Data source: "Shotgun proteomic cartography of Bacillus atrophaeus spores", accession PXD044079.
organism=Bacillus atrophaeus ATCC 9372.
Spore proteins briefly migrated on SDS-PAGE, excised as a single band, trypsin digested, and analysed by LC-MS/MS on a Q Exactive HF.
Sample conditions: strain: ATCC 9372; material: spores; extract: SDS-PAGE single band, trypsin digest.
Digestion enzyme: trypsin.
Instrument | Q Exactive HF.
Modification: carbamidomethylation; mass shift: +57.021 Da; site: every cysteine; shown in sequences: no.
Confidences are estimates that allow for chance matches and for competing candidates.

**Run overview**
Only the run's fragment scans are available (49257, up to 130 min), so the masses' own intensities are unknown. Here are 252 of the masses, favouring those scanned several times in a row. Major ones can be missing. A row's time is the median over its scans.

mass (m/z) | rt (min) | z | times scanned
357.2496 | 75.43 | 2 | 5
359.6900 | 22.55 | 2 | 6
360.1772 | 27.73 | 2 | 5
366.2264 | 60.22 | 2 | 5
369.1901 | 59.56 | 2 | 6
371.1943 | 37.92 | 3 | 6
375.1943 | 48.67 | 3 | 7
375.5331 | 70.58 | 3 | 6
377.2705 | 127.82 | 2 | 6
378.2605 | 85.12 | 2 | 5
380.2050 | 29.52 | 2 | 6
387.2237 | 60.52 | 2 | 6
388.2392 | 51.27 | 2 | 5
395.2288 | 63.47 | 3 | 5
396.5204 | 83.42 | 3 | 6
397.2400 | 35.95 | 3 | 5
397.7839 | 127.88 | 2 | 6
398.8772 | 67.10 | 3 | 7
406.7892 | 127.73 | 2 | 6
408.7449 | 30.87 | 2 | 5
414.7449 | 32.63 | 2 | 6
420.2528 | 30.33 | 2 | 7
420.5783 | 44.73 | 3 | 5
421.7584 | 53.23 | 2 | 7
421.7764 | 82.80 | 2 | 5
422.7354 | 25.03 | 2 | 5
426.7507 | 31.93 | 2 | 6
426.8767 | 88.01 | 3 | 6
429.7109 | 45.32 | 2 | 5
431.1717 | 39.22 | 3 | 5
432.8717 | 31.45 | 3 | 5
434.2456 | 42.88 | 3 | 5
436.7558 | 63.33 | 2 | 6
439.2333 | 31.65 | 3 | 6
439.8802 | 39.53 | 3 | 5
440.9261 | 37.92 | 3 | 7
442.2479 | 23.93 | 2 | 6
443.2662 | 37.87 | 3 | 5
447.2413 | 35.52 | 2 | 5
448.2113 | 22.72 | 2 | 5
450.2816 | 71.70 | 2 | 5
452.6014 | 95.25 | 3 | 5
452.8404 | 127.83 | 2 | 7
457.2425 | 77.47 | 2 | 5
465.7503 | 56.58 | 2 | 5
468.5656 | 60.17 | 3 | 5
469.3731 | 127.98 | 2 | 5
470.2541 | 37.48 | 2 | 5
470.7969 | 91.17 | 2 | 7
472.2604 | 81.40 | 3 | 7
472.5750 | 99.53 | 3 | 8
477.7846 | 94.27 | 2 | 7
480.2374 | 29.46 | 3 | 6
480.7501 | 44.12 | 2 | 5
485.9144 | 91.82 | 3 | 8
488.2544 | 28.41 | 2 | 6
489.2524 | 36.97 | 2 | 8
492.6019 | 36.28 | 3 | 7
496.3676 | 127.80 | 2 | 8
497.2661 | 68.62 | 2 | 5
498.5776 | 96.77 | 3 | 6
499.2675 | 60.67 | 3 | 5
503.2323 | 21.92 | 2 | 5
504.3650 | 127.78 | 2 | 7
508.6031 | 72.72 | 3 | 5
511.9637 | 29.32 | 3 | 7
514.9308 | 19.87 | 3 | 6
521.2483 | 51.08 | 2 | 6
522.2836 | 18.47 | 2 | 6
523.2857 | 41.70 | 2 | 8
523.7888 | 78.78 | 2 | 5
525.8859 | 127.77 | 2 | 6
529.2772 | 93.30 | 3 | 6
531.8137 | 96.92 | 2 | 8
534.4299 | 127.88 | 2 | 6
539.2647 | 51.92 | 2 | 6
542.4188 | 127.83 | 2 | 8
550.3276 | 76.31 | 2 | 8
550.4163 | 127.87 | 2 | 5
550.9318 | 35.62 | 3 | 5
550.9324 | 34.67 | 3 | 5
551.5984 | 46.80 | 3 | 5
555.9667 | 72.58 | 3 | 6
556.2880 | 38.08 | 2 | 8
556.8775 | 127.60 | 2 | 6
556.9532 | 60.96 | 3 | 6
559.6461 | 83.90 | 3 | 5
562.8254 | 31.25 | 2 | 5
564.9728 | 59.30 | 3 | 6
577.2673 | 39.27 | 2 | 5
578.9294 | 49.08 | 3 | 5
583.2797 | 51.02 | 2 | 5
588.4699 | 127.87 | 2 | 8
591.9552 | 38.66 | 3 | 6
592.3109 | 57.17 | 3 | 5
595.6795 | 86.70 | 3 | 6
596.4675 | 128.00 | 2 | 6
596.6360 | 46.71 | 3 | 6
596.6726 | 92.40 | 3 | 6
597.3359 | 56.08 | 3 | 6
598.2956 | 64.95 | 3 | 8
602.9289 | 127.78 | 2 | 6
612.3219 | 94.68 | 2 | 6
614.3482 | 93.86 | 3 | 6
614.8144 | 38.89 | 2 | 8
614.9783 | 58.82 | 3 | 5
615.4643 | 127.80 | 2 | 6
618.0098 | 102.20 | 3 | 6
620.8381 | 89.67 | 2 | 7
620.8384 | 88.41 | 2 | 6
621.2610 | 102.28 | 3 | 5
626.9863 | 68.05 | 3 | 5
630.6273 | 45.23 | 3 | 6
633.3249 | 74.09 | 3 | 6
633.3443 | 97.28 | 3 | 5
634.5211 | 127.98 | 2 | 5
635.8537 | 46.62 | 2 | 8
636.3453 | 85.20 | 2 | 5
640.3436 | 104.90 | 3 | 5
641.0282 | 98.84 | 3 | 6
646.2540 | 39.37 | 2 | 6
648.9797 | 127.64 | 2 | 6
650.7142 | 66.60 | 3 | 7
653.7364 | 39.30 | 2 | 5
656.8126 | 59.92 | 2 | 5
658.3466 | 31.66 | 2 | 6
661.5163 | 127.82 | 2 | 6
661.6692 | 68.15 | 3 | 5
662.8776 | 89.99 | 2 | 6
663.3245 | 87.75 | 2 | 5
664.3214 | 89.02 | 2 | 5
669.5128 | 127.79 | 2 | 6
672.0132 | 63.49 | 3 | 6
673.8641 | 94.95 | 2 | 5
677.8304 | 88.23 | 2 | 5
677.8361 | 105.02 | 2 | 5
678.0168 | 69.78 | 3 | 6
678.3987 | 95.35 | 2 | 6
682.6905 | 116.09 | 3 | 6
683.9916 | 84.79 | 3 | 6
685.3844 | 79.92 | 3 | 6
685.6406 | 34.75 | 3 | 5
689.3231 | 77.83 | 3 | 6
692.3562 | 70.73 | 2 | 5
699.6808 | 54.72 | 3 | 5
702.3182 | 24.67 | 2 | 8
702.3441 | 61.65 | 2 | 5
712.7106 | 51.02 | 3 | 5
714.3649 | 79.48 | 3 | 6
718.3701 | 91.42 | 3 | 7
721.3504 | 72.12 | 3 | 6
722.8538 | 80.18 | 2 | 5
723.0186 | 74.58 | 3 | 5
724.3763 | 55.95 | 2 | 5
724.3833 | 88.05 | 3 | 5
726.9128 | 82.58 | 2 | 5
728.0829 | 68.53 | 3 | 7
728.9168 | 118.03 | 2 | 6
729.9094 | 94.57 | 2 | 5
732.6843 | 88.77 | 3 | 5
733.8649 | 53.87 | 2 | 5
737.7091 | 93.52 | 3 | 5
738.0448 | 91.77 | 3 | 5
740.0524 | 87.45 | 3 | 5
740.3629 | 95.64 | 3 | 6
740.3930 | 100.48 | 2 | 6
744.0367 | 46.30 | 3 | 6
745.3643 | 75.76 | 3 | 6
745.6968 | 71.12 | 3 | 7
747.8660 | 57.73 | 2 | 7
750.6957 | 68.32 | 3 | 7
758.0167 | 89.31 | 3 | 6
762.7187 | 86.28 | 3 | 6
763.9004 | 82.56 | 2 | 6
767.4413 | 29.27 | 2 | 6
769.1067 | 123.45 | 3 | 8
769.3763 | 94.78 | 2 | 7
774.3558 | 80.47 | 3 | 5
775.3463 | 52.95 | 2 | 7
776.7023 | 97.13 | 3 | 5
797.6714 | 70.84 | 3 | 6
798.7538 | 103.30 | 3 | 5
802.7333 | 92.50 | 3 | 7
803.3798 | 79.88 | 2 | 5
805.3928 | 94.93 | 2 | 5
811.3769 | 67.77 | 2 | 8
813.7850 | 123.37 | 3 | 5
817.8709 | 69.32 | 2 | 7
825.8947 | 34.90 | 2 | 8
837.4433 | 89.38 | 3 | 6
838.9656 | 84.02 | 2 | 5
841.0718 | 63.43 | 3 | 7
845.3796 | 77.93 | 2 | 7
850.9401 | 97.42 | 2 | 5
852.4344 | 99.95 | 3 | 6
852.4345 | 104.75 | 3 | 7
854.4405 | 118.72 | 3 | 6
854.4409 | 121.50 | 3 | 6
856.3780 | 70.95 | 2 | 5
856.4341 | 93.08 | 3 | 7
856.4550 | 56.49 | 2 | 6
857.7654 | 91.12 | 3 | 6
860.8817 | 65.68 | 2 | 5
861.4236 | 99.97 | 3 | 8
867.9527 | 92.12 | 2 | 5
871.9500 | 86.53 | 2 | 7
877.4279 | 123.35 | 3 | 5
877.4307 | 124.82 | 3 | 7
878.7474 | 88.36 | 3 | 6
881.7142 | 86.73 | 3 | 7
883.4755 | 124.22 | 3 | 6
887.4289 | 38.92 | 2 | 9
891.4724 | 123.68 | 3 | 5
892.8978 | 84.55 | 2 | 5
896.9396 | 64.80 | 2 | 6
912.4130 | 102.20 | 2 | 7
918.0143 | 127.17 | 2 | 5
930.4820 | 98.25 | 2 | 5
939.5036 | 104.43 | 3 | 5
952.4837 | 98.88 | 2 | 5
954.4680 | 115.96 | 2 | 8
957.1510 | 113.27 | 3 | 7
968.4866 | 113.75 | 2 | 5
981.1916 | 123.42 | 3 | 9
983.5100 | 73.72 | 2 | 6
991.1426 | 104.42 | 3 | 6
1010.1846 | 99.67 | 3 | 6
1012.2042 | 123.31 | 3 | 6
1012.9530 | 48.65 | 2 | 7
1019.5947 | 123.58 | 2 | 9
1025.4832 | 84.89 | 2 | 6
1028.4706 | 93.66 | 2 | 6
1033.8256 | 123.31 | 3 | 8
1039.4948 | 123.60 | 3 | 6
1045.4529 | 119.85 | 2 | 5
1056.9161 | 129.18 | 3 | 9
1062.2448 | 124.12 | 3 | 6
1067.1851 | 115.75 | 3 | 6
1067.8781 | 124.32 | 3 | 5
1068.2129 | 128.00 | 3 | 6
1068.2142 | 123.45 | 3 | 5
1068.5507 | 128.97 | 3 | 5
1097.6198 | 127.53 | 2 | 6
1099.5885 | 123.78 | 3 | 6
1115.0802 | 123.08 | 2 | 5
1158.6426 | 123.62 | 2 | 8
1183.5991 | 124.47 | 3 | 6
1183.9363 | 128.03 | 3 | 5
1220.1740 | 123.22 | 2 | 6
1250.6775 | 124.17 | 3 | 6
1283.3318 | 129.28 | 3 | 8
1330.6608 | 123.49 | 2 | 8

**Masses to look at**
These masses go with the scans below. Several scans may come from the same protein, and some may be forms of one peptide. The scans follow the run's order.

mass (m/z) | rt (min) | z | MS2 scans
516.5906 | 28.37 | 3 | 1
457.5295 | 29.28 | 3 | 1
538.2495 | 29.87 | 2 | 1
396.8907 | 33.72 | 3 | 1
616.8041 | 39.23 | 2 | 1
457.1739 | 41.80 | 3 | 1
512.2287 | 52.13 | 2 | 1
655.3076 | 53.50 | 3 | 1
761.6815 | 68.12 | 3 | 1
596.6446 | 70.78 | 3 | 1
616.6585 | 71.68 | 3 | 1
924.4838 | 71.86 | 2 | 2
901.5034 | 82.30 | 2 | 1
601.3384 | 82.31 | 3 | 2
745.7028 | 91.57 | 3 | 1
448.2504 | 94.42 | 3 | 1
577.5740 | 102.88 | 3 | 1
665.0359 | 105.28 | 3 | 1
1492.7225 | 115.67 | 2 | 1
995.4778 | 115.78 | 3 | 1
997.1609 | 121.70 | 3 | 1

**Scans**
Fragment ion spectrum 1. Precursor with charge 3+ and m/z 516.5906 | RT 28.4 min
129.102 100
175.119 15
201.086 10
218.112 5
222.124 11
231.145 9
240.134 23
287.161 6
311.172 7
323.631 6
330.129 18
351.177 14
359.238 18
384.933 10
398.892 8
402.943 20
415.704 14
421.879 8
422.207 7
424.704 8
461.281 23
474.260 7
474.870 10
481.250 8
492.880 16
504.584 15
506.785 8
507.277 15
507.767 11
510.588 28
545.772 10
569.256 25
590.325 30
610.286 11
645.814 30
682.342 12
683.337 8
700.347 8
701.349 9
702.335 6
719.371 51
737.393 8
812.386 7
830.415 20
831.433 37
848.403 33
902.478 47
Candidate: EKAEEIEEEARSK (confidence 0.99)
Protein: Global transcriptional regulator CodY (codY, A0ABM5LW92)
Assigned peaks:
ion	m/z
y4	461.281
y4++	231.145
y5	590.325
y6	719.371
y7	848.403
y7++	424.704
y8++	481.250
y9++	545.772
y10++	610.286
y11++	645.814
b6	700.347
y1-H2O	129.102
y6-H2O	701.349
y6-NH3	702.335
y6-H2O++	351.177
y7-H2O	830.415
y7-H2O++	415.704
b2-H2O	240.134
b3-H2O	311.172
b5-H2O	569.256
b6-H2O	682.342
b6-NH3	683.337
prec-H2O+++	510.588
AE internal	201.086
AEE internal	330.129

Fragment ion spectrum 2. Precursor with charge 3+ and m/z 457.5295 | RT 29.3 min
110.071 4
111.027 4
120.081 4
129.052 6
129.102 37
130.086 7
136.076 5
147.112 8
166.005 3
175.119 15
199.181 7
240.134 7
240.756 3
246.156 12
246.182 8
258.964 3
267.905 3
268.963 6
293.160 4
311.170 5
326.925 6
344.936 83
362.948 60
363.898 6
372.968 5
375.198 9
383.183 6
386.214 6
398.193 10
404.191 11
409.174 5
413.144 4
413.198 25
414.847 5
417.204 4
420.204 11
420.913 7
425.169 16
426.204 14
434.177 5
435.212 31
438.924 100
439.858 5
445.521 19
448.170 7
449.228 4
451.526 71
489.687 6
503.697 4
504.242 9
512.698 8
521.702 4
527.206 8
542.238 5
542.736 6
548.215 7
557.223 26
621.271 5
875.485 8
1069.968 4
Candidate: EKAEEIEEEAR plus a calcium ion in place of two protons (+37.947 Da), site not determined (confidence 0.90)
Protein: Global transcriptional regulator CodY (codY, A0ABM5LW92)
Assigned peaks:
ion	m/z
y1	175.119
y2	246.156
y3	375.198
y4	504.242
y8++	521.702
y9++	557.223
y10++	621.271
b7++	434.177
y8-H2O++	512.698
y9-H2O++	548.215
b2-H2O	240.134
b3-H2O	311.170
b7-H2O++	425.169
b8-H2O++	489.687
prec-H2O+++	451.526

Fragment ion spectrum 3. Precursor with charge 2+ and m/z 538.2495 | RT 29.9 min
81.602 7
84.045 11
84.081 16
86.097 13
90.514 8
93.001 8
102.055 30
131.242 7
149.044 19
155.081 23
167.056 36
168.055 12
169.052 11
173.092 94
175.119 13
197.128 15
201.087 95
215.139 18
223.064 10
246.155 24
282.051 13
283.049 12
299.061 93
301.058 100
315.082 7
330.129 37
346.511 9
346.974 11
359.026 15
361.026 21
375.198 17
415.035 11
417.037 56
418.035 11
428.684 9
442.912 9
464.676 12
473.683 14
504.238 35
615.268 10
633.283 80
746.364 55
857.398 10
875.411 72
Compared with scan 2, the neutral mass is about 295.08 Da lighter. The peaks in common include scan 2's y1, y2, y3 and y4.
Candidate: AEEIEEEAR (confidence 0.99)
Protein: Global transcriptional regulator CodY (codY, A0ABM5LW92)
Assigned peaks:
ion	m/z
y1	175.119
y2	246.155
y3	375.198
y4	504.238
y5	633.283
y6	746.364
y7	875.411
b2	201.087
b3	330.129
y5-H2O	615.268
y7-H2O	857.398
a2	173.092
immonium E-H2O	84.045
immonium L/I	86.097
immonium E	102.055

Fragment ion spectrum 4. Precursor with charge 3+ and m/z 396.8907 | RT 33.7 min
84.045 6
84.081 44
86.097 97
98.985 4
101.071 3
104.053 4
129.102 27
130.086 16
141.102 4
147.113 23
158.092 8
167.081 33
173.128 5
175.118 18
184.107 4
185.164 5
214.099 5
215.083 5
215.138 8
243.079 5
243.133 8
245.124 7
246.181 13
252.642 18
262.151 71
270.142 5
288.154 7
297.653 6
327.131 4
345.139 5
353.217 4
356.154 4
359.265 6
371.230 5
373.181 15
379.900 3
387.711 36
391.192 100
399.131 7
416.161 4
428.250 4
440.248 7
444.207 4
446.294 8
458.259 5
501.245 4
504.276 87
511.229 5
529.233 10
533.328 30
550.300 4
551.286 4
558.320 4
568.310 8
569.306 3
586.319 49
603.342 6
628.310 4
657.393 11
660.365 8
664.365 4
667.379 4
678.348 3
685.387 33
Candidate: KLESAGVIESR (confidence 0.99)
Protein: Global transcriptional regulator CodY (codY, A0ABM5LW92)
Assigned peaks:
ion	m/z
y1	175.118
y2	262.151
y3	391.192
y4	504.276
y4++	252.642
y5	603.342
y6	660.365
b3	371.230
b4	458.259
b6	586.319
b7	685.387
y1-NH3	158.092
y2-NH3	245.124
y3-H2O	373.181
b3-H2O	353.217
b4-H2O	440.248
b6-H2O	568.310
b7-H2O	667.379
a6	558.320
a7	657.393
LE-CO internal	215.138
LE internal	243.133
ESAG internal	345.139
immonium E-H2O	84.045
immonium K-NH3	84.081
immonium L/I	86.097
Apparently also in the isolation window: QMSSLVK [z=2] - y1 147.113, y2 246.181, y3 359.265, y4 446.294, y5 533.328, y6 664.365

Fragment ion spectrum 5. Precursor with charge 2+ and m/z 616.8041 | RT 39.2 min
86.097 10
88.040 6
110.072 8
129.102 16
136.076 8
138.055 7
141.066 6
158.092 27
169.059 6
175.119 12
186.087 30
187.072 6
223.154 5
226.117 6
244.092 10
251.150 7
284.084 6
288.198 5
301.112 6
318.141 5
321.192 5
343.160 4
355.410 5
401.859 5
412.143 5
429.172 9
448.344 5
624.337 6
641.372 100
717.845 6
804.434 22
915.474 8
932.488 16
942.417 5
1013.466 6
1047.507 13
Candidate: NADQYPQQIR (confidence 0.99)
Protein: Monooxygenase (BATR1942_16955, A0ABM5M2J2)
Assigned peaks:
ion	m/z
y1	175.119
y2	288.198
y5	641.372
y5++	321.192
y6	804.434
y7	932.488
y8	1047.507
b2	186.087
b3	301.112
b4	429.172
y5-NH3	624.337
y7-NH3	915.474
b2-NH3	169.059
b3-NH3	284.084
b4-NH3	412.143
a2	158.092
AD internal	187.072
PQ internal	226.117
DQ internal	244.092
immonium L/I	86.097
immonium D	88.040
immonium Y	136.076

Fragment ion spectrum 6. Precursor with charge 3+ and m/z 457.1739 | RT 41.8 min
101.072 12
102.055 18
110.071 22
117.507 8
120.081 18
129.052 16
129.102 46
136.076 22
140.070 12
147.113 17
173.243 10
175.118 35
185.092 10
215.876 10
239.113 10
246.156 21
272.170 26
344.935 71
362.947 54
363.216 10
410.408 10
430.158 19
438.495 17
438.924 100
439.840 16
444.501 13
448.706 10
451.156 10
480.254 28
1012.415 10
Candidate: no reliable match

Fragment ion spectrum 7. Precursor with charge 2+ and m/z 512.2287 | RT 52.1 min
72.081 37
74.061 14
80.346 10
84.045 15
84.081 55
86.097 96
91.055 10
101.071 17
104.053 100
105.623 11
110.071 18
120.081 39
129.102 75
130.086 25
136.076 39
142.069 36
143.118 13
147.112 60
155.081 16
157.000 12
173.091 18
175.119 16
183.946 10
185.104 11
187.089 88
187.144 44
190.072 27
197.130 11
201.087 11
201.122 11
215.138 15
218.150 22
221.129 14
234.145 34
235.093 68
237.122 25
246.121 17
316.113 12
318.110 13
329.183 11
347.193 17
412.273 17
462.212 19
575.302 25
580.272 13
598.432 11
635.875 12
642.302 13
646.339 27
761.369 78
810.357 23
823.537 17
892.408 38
Candidate: MMDAIDEAK (confidence 0.99)
Protein: Chorismate synthase (aroC, A0ABM5LY20)
Assigned peaks:
ion	m/z
y1	147.112
y2	218.150
y3	347.193
y5	575.302
y6	646.339
y7	761.369
y8	892.408
y1-H2O	129.102
y1-NH3	130.086
y2-NH3	201.122
y3-H2O	329.183
a2	235.093
EA-CO internal	173.091
EA internal	201.087
DEA internal	316.113
MDA internal	318.110
immonium E-H2O	84.045
immonium K-NH3	84.081
immonium L/I	86.097
immonium M	104.053

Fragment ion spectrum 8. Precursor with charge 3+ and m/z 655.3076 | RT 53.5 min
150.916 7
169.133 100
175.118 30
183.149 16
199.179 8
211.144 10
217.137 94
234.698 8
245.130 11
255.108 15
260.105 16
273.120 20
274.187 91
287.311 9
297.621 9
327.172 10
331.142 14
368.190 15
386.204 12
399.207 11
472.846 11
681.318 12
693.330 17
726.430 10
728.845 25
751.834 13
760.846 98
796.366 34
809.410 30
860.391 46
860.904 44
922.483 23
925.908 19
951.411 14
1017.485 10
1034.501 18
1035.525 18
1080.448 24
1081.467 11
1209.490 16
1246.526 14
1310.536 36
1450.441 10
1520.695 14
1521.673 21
Candidate: IMGAAPITEEEENEM[+15.9949]KR (confidence 0.99)
Protein: Chorismate synthase (aroC, A0ABM5LY20)
Assigned peaks:
ion	m/z
y1	175.118
y5	693.330
y7	951.411
y8	1080.448
y9	1209.490
y10	1310.536
y12	1520.695
y12++	760.846
y13++	796.366
y15++	860.391
y16++	925.908
b2	245.130
y12-CH4SO++	728.845
y12-H2O++	751.834
a2	217.137
PI-CO internal	183.149
PI internal	211.144
MGA internal	260.105
MGAA internal	331.142

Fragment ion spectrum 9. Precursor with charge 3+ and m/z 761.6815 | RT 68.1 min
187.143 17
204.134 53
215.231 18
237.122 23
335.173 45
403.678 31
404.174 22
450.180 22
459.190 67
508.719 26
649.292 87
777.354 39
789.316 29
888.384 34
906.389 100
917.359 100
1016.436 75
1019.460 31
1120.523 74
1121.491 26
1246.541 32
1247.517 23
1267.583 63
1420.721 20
Candidate: TYGHSDQQVFTIEQGQEMGK (confidence 0.99)
Protein: Isomerase (BATR1942_01800, A0ABN3Z5X2)
Assigned peaks:
ion	m/z
y2	204.134
y3	335.173
y6	649.292
y7	777.354
y8	906.389
y9	1019.460
y10	1120.523
y11	1267.583
b4	459.190
b7	789.316
b8	917.359
b9	1016.436
b9++	508.719
y8-H2O	888.384
b8-H2O++	450.180
b11-H2O	1246.541
b11-NH3	1247.517
a2	237.122

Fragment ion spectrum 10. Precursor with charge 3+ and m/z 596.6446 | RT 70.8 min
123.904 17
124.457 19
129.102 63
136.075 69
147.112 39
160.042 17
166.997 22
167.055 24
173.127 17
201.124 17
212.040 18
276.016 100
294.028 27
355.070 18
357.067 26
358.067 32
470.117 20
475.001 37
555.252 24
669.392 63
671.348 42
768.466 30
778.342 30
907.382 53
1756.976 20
Candidate: AGKVEIAVLEENQEMK (confidence 0.90)
Protein: Isomerase (BATR1942_01800, A0ABN3Z5X2)
Assigned peaks:
ion	m/z
y1	147.112
y6	778.342
y7	907.382
b7	669.392
b8	768.466
y1-H2O	129.102

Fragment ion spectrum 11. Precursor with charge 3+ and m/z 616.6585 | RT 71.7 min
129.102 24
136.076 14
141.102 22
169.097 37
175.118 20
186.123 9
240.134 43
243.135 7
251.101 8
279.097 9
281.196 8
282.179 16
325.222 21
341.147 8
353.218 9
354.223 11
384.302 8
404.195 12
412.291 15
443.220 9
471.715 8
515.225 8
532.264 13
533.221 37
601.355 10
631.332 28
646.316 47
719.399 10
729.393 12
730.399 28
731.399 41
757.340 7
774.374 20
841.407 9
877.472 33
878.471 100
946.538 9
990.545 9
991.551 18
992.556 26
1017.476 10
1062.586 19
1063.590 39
Candidate: GKLLGYSINQQIENDR (confidence 0.99)
Protein: Global transcriptional regulator CodY (codY, A0ABM5LW92)
Assigned peaks:
ion	m/z
y1	175.118
y3	404.195
y4	533.221
y5	646.316
y6	774.374
b2	186.123
b4	412.291
b7	719.399
b9	946.538
y4-H2O	515.225
y6-NH3	757.340
b2-NH3	169.097
b3-H2O	281.196
b3-NH3	282.179
b3-H2O++	141.102
SINQ internal	443.220
immonium Y	136.076

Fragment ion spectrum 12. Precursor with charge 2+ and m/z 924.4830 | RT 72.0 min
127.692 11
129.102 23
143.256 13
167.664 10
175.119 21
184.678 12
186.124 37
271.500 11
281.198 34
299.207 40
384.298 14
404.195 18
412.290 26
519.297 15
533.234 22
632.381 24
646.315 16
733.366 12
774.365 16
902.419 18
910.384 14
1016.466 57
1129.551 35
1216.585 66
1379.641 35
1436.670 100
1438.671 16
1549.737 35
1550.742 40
The same neutral mass as scan 11, in a different charge state and at about the same time. Shared peaks include that scan's b2, b4, y1, y3, y4, y5 and y6.
Candidate: GKLLGYSINQQIENDR (confidence 0.99)
Protein: Global transcriptional regulator CodY (codY, A0ABM5LW92)
Assigned peaks:
ion	m/z
y1	175.119
y3	404.195
y4	533.234
y5	646.315
y6	774.365
y7	902.419
y8	1016.466
y9	1129.551
y10	1216.585
y11	1379.641
y12	1436.670
y13	1549.737
b2	186.124
b3	299.207
b4	412.290
b6	632.381
b3-H2O	281.198
a4	384.298
y13 isotope	1550.742

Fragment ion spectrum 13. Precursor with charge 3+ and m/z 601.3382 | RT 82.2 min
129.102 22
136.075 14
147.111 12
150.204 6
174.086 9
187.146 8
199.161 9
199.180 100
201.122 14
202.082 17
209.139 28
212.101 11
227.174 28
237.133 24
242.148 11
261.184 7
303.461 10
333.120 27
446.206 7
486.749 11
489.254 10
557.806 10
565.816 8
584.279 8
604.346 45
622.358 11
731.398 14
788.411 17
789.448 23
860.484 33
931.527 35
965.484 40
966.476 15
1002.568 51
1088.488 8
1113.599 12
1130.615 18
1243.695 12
Candidate: IINSMLQAAAGKPVNFK (confidence 0.99)
Protein: Global transcriptional regulator CodY (codY, A0ABM5LW92)
Assigned peaks:
ion	m/z
y1	147.111
y5	604.346
y7	789.448
y8	860.484
y9	931.527
y10	1002.568
y11	1130.615
y11++	565.816
y12	1243.695
y12++	622.358
y14++	731.398
y15++	788.411
b2	227.174
y1-H2O	129.102
y11-NH3	1113.599
a2	199.180
NS-CO internal	174.086
NS internal	202.082
LQ internal	242.148
NSM internal	333.120
INSM internal	446.206

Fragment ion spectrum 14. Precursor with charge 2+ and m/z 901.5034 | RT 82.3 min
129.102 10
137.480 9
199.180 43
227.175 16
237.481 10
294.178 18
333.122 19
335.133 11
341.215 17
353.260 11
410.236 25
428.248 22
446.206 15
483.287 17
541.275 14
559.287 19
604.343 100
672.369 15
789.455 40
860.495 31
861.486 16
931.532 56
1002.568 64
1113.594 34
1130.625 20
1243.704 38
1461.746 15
The same neutral mass as scan 13, in a different charge state and at about the same time. The peaks in common include scan 13's b2, y5, y7, y8, y9, y10, y11 and y12.
Candidate: IINSMLQAAAGKPVNFK (confidence 0.99)
Protein: Global transcriptional regulator CodY (codY, A0ABM5LW92)
Assigned peaks:
ion	m/z
y2	294.178
y5	604.343
y7	789.455
y8	860.495
y9	931.532
y10	1002.568
y11	1130.625
y12	1243.704
b2	227.175
b3	341.215
b4	428.248
b5	559.287
b6	672.369
y1-H2O	129.102
y11-NH3	1113.594
b4-H2O	410.236
b5-H2O	541.275
a2	199.180
NSM internal	333.122
INSM internal	446.206

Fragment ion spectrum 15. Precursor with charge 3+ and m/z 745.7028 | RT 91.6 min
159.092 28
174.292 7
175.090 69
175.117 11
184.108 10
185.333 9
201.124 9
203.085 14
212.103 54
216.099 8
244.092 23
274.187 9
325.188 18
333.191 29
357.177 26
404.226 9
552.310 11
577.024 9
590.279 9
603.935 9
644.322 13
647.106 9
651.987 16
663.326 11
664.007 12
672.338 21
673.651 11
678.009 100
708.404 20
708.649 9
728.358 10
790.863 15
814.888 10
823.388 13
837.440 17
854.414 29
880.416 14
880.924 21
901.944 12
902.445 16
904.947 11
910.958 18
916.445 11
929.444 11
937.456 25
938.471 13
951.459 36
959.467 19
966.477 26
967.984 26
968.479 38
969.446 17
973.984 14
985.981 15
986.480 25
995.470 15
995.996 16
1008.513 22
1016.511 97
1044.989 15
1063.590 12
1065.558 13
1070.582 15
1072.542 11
Candidate: no confident match

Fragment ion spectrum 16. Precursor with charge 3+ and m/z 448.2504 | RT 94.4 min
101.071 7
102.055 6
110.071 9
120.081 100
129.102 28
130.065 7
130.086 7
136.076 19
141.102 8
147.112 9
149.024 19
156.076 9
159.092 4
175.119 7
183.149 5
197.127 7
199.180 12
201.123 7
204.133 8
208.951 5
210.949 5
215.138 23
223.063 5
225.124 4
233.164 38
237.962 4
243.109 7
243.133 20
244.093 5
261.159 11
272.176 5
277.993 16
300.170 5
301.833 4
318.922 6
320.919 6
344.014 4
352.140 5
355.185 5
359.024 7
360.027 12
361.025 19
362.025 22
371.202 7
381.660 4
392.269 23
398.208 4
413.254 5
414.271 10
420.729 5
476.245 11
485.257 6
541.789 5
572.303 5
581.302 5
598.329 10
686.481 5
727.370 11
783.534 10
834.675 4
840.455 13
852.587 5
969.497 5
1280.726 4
Candidate: FLIELENLKSH (confidence 0.99)
Protein: Global transcriptional regulator CodY (codY, A0ABM5LW92)
Assigned peaks:
ion	m/z
y1	156.076
y2	243.109
y3	371.202
y5	598.329
y6	727.370
y7	840.455
y7++	420.729
y8	969.497
y8++	485.257
y9++	541.789
b2	261.159
y5-NH3	581.302
y6-H2O++	355.185
y8-H2O++	476.245
a2	233.164
immonium E	102.055
immonium H	110.071
immonium F	120.081

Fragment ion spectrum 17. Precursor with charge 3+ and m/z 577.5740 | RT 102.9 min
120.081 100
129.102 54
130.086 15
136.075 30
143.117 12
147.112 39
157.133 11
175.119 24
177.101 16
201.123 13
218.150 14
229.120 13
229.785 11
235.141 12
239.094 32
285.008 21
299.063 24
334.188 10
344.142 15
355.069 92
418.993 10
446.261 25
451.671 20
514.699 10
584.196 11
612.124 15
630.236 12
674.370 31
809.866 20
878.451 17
Candidate: no peptide assigned

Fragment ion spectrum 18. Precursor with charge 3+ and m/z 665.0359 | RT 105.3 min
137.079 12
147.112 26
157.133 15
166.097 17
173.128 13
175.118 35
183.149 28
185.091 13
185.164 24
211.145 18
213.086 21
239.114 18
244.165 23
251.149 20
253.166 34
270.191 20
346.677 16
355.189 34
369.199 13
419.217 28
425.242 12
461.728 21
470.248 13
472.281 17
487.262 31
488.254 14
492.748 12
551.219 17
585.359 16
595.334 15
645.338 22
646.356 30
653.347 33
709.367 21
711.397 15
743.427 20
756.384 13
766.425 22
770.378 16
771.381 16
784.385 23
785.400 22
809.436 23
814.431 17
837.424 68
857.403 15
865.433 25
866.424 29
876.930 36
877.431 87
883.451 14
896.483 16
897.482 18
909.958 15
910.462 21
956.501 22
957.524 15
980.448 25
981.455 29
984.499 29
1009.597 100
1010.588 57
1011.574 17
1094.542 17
Candidate: IRPNNNQFPDVLIDLPK (confidence 0.99)
Protein: Isomerase (BATR1942_01800, A0ABN3Z5X2)
Assigned peaks:
ion	m/z
y1	147.112
y2	244.165
y4	472.281
y5	585.359
y9	1009.597
b2	270.191
b5	595.334
b6	709.367
b6++	355.189
b7	837.424
b7++	419.217
b8	984.499
b8++	492.748
b2-NH3	253.166
b3-H2O++	175.118
b6-NH3++	346.677
a7	809.436
a8	956.501
PDVLID internal	653.347
Apparently also in the isolation window: HLFVTEGLLDGYYLGHR [z=3] - b2 251.149, y3 369.199, y7 865.433, b8 897.482, y8 980.448

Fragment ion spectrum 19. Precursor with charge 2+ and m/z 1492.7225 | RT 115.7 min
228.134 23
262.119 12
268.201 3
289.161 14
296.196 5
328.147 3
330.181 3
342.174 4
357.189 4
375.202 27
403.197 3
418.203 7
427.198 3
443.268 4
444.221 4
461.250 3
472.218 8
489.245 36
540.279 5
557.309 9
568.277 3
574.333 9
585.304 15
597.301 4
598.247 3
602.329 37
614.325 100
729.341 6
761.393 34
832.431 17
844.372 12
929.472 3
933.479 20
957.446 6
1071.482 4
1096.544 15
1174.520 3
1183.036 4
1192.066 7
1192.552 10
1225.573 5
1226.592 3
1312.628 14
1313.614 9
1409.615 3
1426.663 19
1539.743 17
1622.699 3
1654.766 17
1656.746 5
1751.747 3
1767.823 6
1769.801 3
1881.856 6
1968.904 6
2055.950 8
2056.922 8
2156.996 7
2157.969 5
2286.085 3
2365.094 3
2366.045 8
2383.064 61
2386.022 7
Candidate: NLFNIPETSSNLDINSEYTAFPVENR (confidence 0.99)
Protein: Global transcriptional regulator CodY (codY, A0ABM5LW92)
Assigned peaks:
ion	m/z
y2	289.161
y3	418.203
y5	614.325
y6	761.393
y7	832.431
y8	933.479
y9	1096.544
y10	1225.573
y11	1312.628
y12	1426.663
y13	1539.743
y14	1654.766
y17	1968.904
y18	2055.950
y19	2156.996
y21++	1192.066
b2	228.134
b3	375.202
b4	489.245
b5	602.329
b8	929.472
y5-NH3	597.301
y12-NH3	1409.615
y21-H2O	2365.094
y21-NH3	2366.045
y21-H2O++	1183.036
b3-H2O	357.189
b4-NH3	472.218
b5-NH3	585.304
a4	461.250
a5	574.333
FN internal	262.119

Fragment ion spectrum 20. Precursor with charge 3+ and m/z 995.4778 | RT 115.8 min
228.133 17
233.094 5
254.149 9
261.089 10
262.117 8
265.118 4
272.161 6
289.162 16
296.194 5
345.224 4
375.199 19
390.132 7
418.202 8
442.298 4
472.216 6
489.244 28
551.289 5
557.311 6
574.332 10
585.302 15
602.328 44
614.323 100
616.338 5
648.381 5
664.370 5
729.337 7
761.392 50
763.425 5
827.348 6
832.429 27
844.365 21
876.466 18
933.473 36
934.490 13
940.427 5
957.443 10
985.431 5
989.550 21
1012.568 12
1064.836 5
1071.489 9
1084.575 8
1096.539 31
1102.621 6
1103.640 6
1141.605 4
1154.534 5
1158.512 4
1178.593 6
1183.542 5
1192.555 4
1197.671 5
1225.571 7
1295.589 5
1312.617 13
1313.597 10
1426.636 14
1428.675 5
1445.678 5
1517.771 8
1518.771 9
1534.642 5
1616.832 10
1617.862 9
The same neutral mass as scan 19, in a different charge state and at about the same time. Recurring here: scan 19's y5, y6, y7, y8, y9, y10, y11 and y12.
Candidate: NLFNIPETSSNLDINSEYTAFPVENR (confidence 0.99)
Protein: Global transcriptional regulator CodY (codY, A0ABM5LW92)
Assigned peaks:
ion	m/z
y2	289.162
y3	418.202
y5	614.323
y6	761.392
y7	832.429
y8	933.473
y9	1096.539
y10	1225.571
y11	1312.617
y12	1426.636
b2	228.133
b3	375.199
b4	489.244
b5	602.328
b13	1445.678
y11-NH3	1295.589
y21-NH3++	1183.542
b4-NH3	472.216
b5-NH3	585.302
b13-NH3	1428.675
a5	574.332
FN internal	262.117
YT internal	265.118

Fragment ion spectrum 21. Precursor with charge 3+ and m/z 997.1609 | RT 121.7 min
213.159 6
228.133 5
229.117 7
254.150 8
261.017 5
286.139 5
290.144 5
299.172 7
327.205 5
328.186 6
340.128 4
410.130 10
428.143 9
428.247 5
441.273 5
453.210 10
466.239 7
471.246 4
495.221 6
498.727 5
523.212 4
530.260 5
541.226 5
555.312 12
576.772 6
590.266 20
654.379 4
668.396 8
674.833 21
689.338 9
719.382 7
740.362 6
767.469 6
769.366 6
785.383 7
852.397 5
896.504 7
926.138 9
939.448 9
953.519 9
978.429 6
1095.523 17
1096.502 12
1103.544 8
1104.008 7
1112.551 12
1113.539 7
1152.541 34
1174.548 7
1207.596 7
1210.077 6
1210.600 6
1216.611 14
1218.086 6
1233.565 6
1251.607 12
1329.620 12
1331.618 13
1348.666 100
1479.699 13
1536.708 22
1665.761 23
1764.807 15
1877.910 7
Candidate: ANGDSIGGIVEVIVEGMPVGVGSYVHYDR (confidence 0.99)
Protein: Chorismate synthase (aroC, A0ABM5LY20)
Assigned peaks:
ion	m/z
y2	290.144
y3	453.210
y4	590.266
y5	689.338
y6	852.397
y8++	498.727
y9	1095.523
y10	1152.541
y10++	576.772
y11	1251.607
y12	1348.666
y12++	674.833
y13	1479.699
y13++	740.362
y14	1536.708
y15	1665.761
y16	1764.807
y17	1877.910
y23++	1216.611
b9	785.383
b12	1112.551
y8-H2O	978.429
y12-NH3	1331.618
y23-H2O++	1207.596
b4-H2O	340.128
b5-NH3	428.143
b6-NH3	541.226
IV internal	213.159
IGG internal	228.133
VE internal	229.117
PVG internal	254.150
VEG internal	286.139
VEV internal	328.186

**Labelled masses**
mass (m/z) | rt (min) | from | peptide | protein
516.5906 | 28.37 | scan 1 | EKAEEIEEEARSK | codY
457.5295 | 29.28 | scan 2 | EKAEEIEEEAR with a calcium ion in place of two protons (+37.947 Da) (unlocalised) | codY
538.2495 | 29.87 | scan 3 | AEEIEEEAR | codY
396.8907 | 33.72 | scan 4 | KLESAGVIESR | codY
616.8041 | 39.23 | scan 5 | NADQYPQQIR | Monooxygenase (A0ABM5M2J2)
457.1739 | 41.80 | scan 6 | unassigned | -
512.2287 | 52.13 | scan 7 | MMDAIDEAK | aroC
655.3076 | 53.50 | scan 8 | IMGAAPITEEEENEM[+15.9949]KR | aroC
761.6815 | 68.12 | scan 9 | TYGHSDQQVFTIEQGQEMGK | Isomerase (A0ABN3Z5X2)
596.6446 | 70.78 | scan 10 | AGKVEIAVLEENQEMK | Isomerase (A0ABN3Z5X2)
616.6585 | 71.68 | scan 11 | GKLLGYSINQQIENDR | codY
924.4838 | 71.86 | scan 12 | GKLLGYSINQQIENDR | codY
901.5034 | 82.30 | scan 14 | IINSMLQAAAGKPVNFK | codY
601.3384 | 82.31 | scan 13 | IINSMLQAAAGKPVNFK | codY
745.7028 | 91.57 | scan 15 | unassigned | -
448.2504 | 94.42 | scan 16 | FLIELENLKSH | codY
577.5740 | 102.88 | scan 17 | unassigned | -
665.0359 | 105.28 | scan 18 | IRPNNNQFPDVLIDLPK | Isomerase (A0ABN3Z5X2)
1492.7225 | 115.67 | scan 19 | NLFNIPETSSNLDINSEYTAFPVENR | codY
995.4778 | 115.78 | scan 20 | NLFNIPETSSNLDINSEYTAFPVENR | codY
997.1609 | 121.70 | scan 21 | ANGDSIGGIVEVIVEGMPVGVGSYVHYDR | aroC

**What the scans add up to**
- Scans 1, 2, 3, 4, 11, 12, 13, 14, 16, 19 and 20: 8 peptides of Global transcriptional regulator CodY (codY, A0ABM5LW92). These scans cover residues 9-25, 46-61, 78-103, 157-169, 223-233 and 249-259 of its 259 residues.
- Scans 7, 8 and 21: 3 peptides of Chorismate synthase (aroC, A0ABM5LY20). These scans cover residues 87-103 and 202-239 of its 390 residues.
- Scans 9, 10 and 18: 3 peptides of Isomerase (BATR1942_01800, A0ABN3Z5X2). These scans cover residues 177-193 and 241-276 of its 293 residues.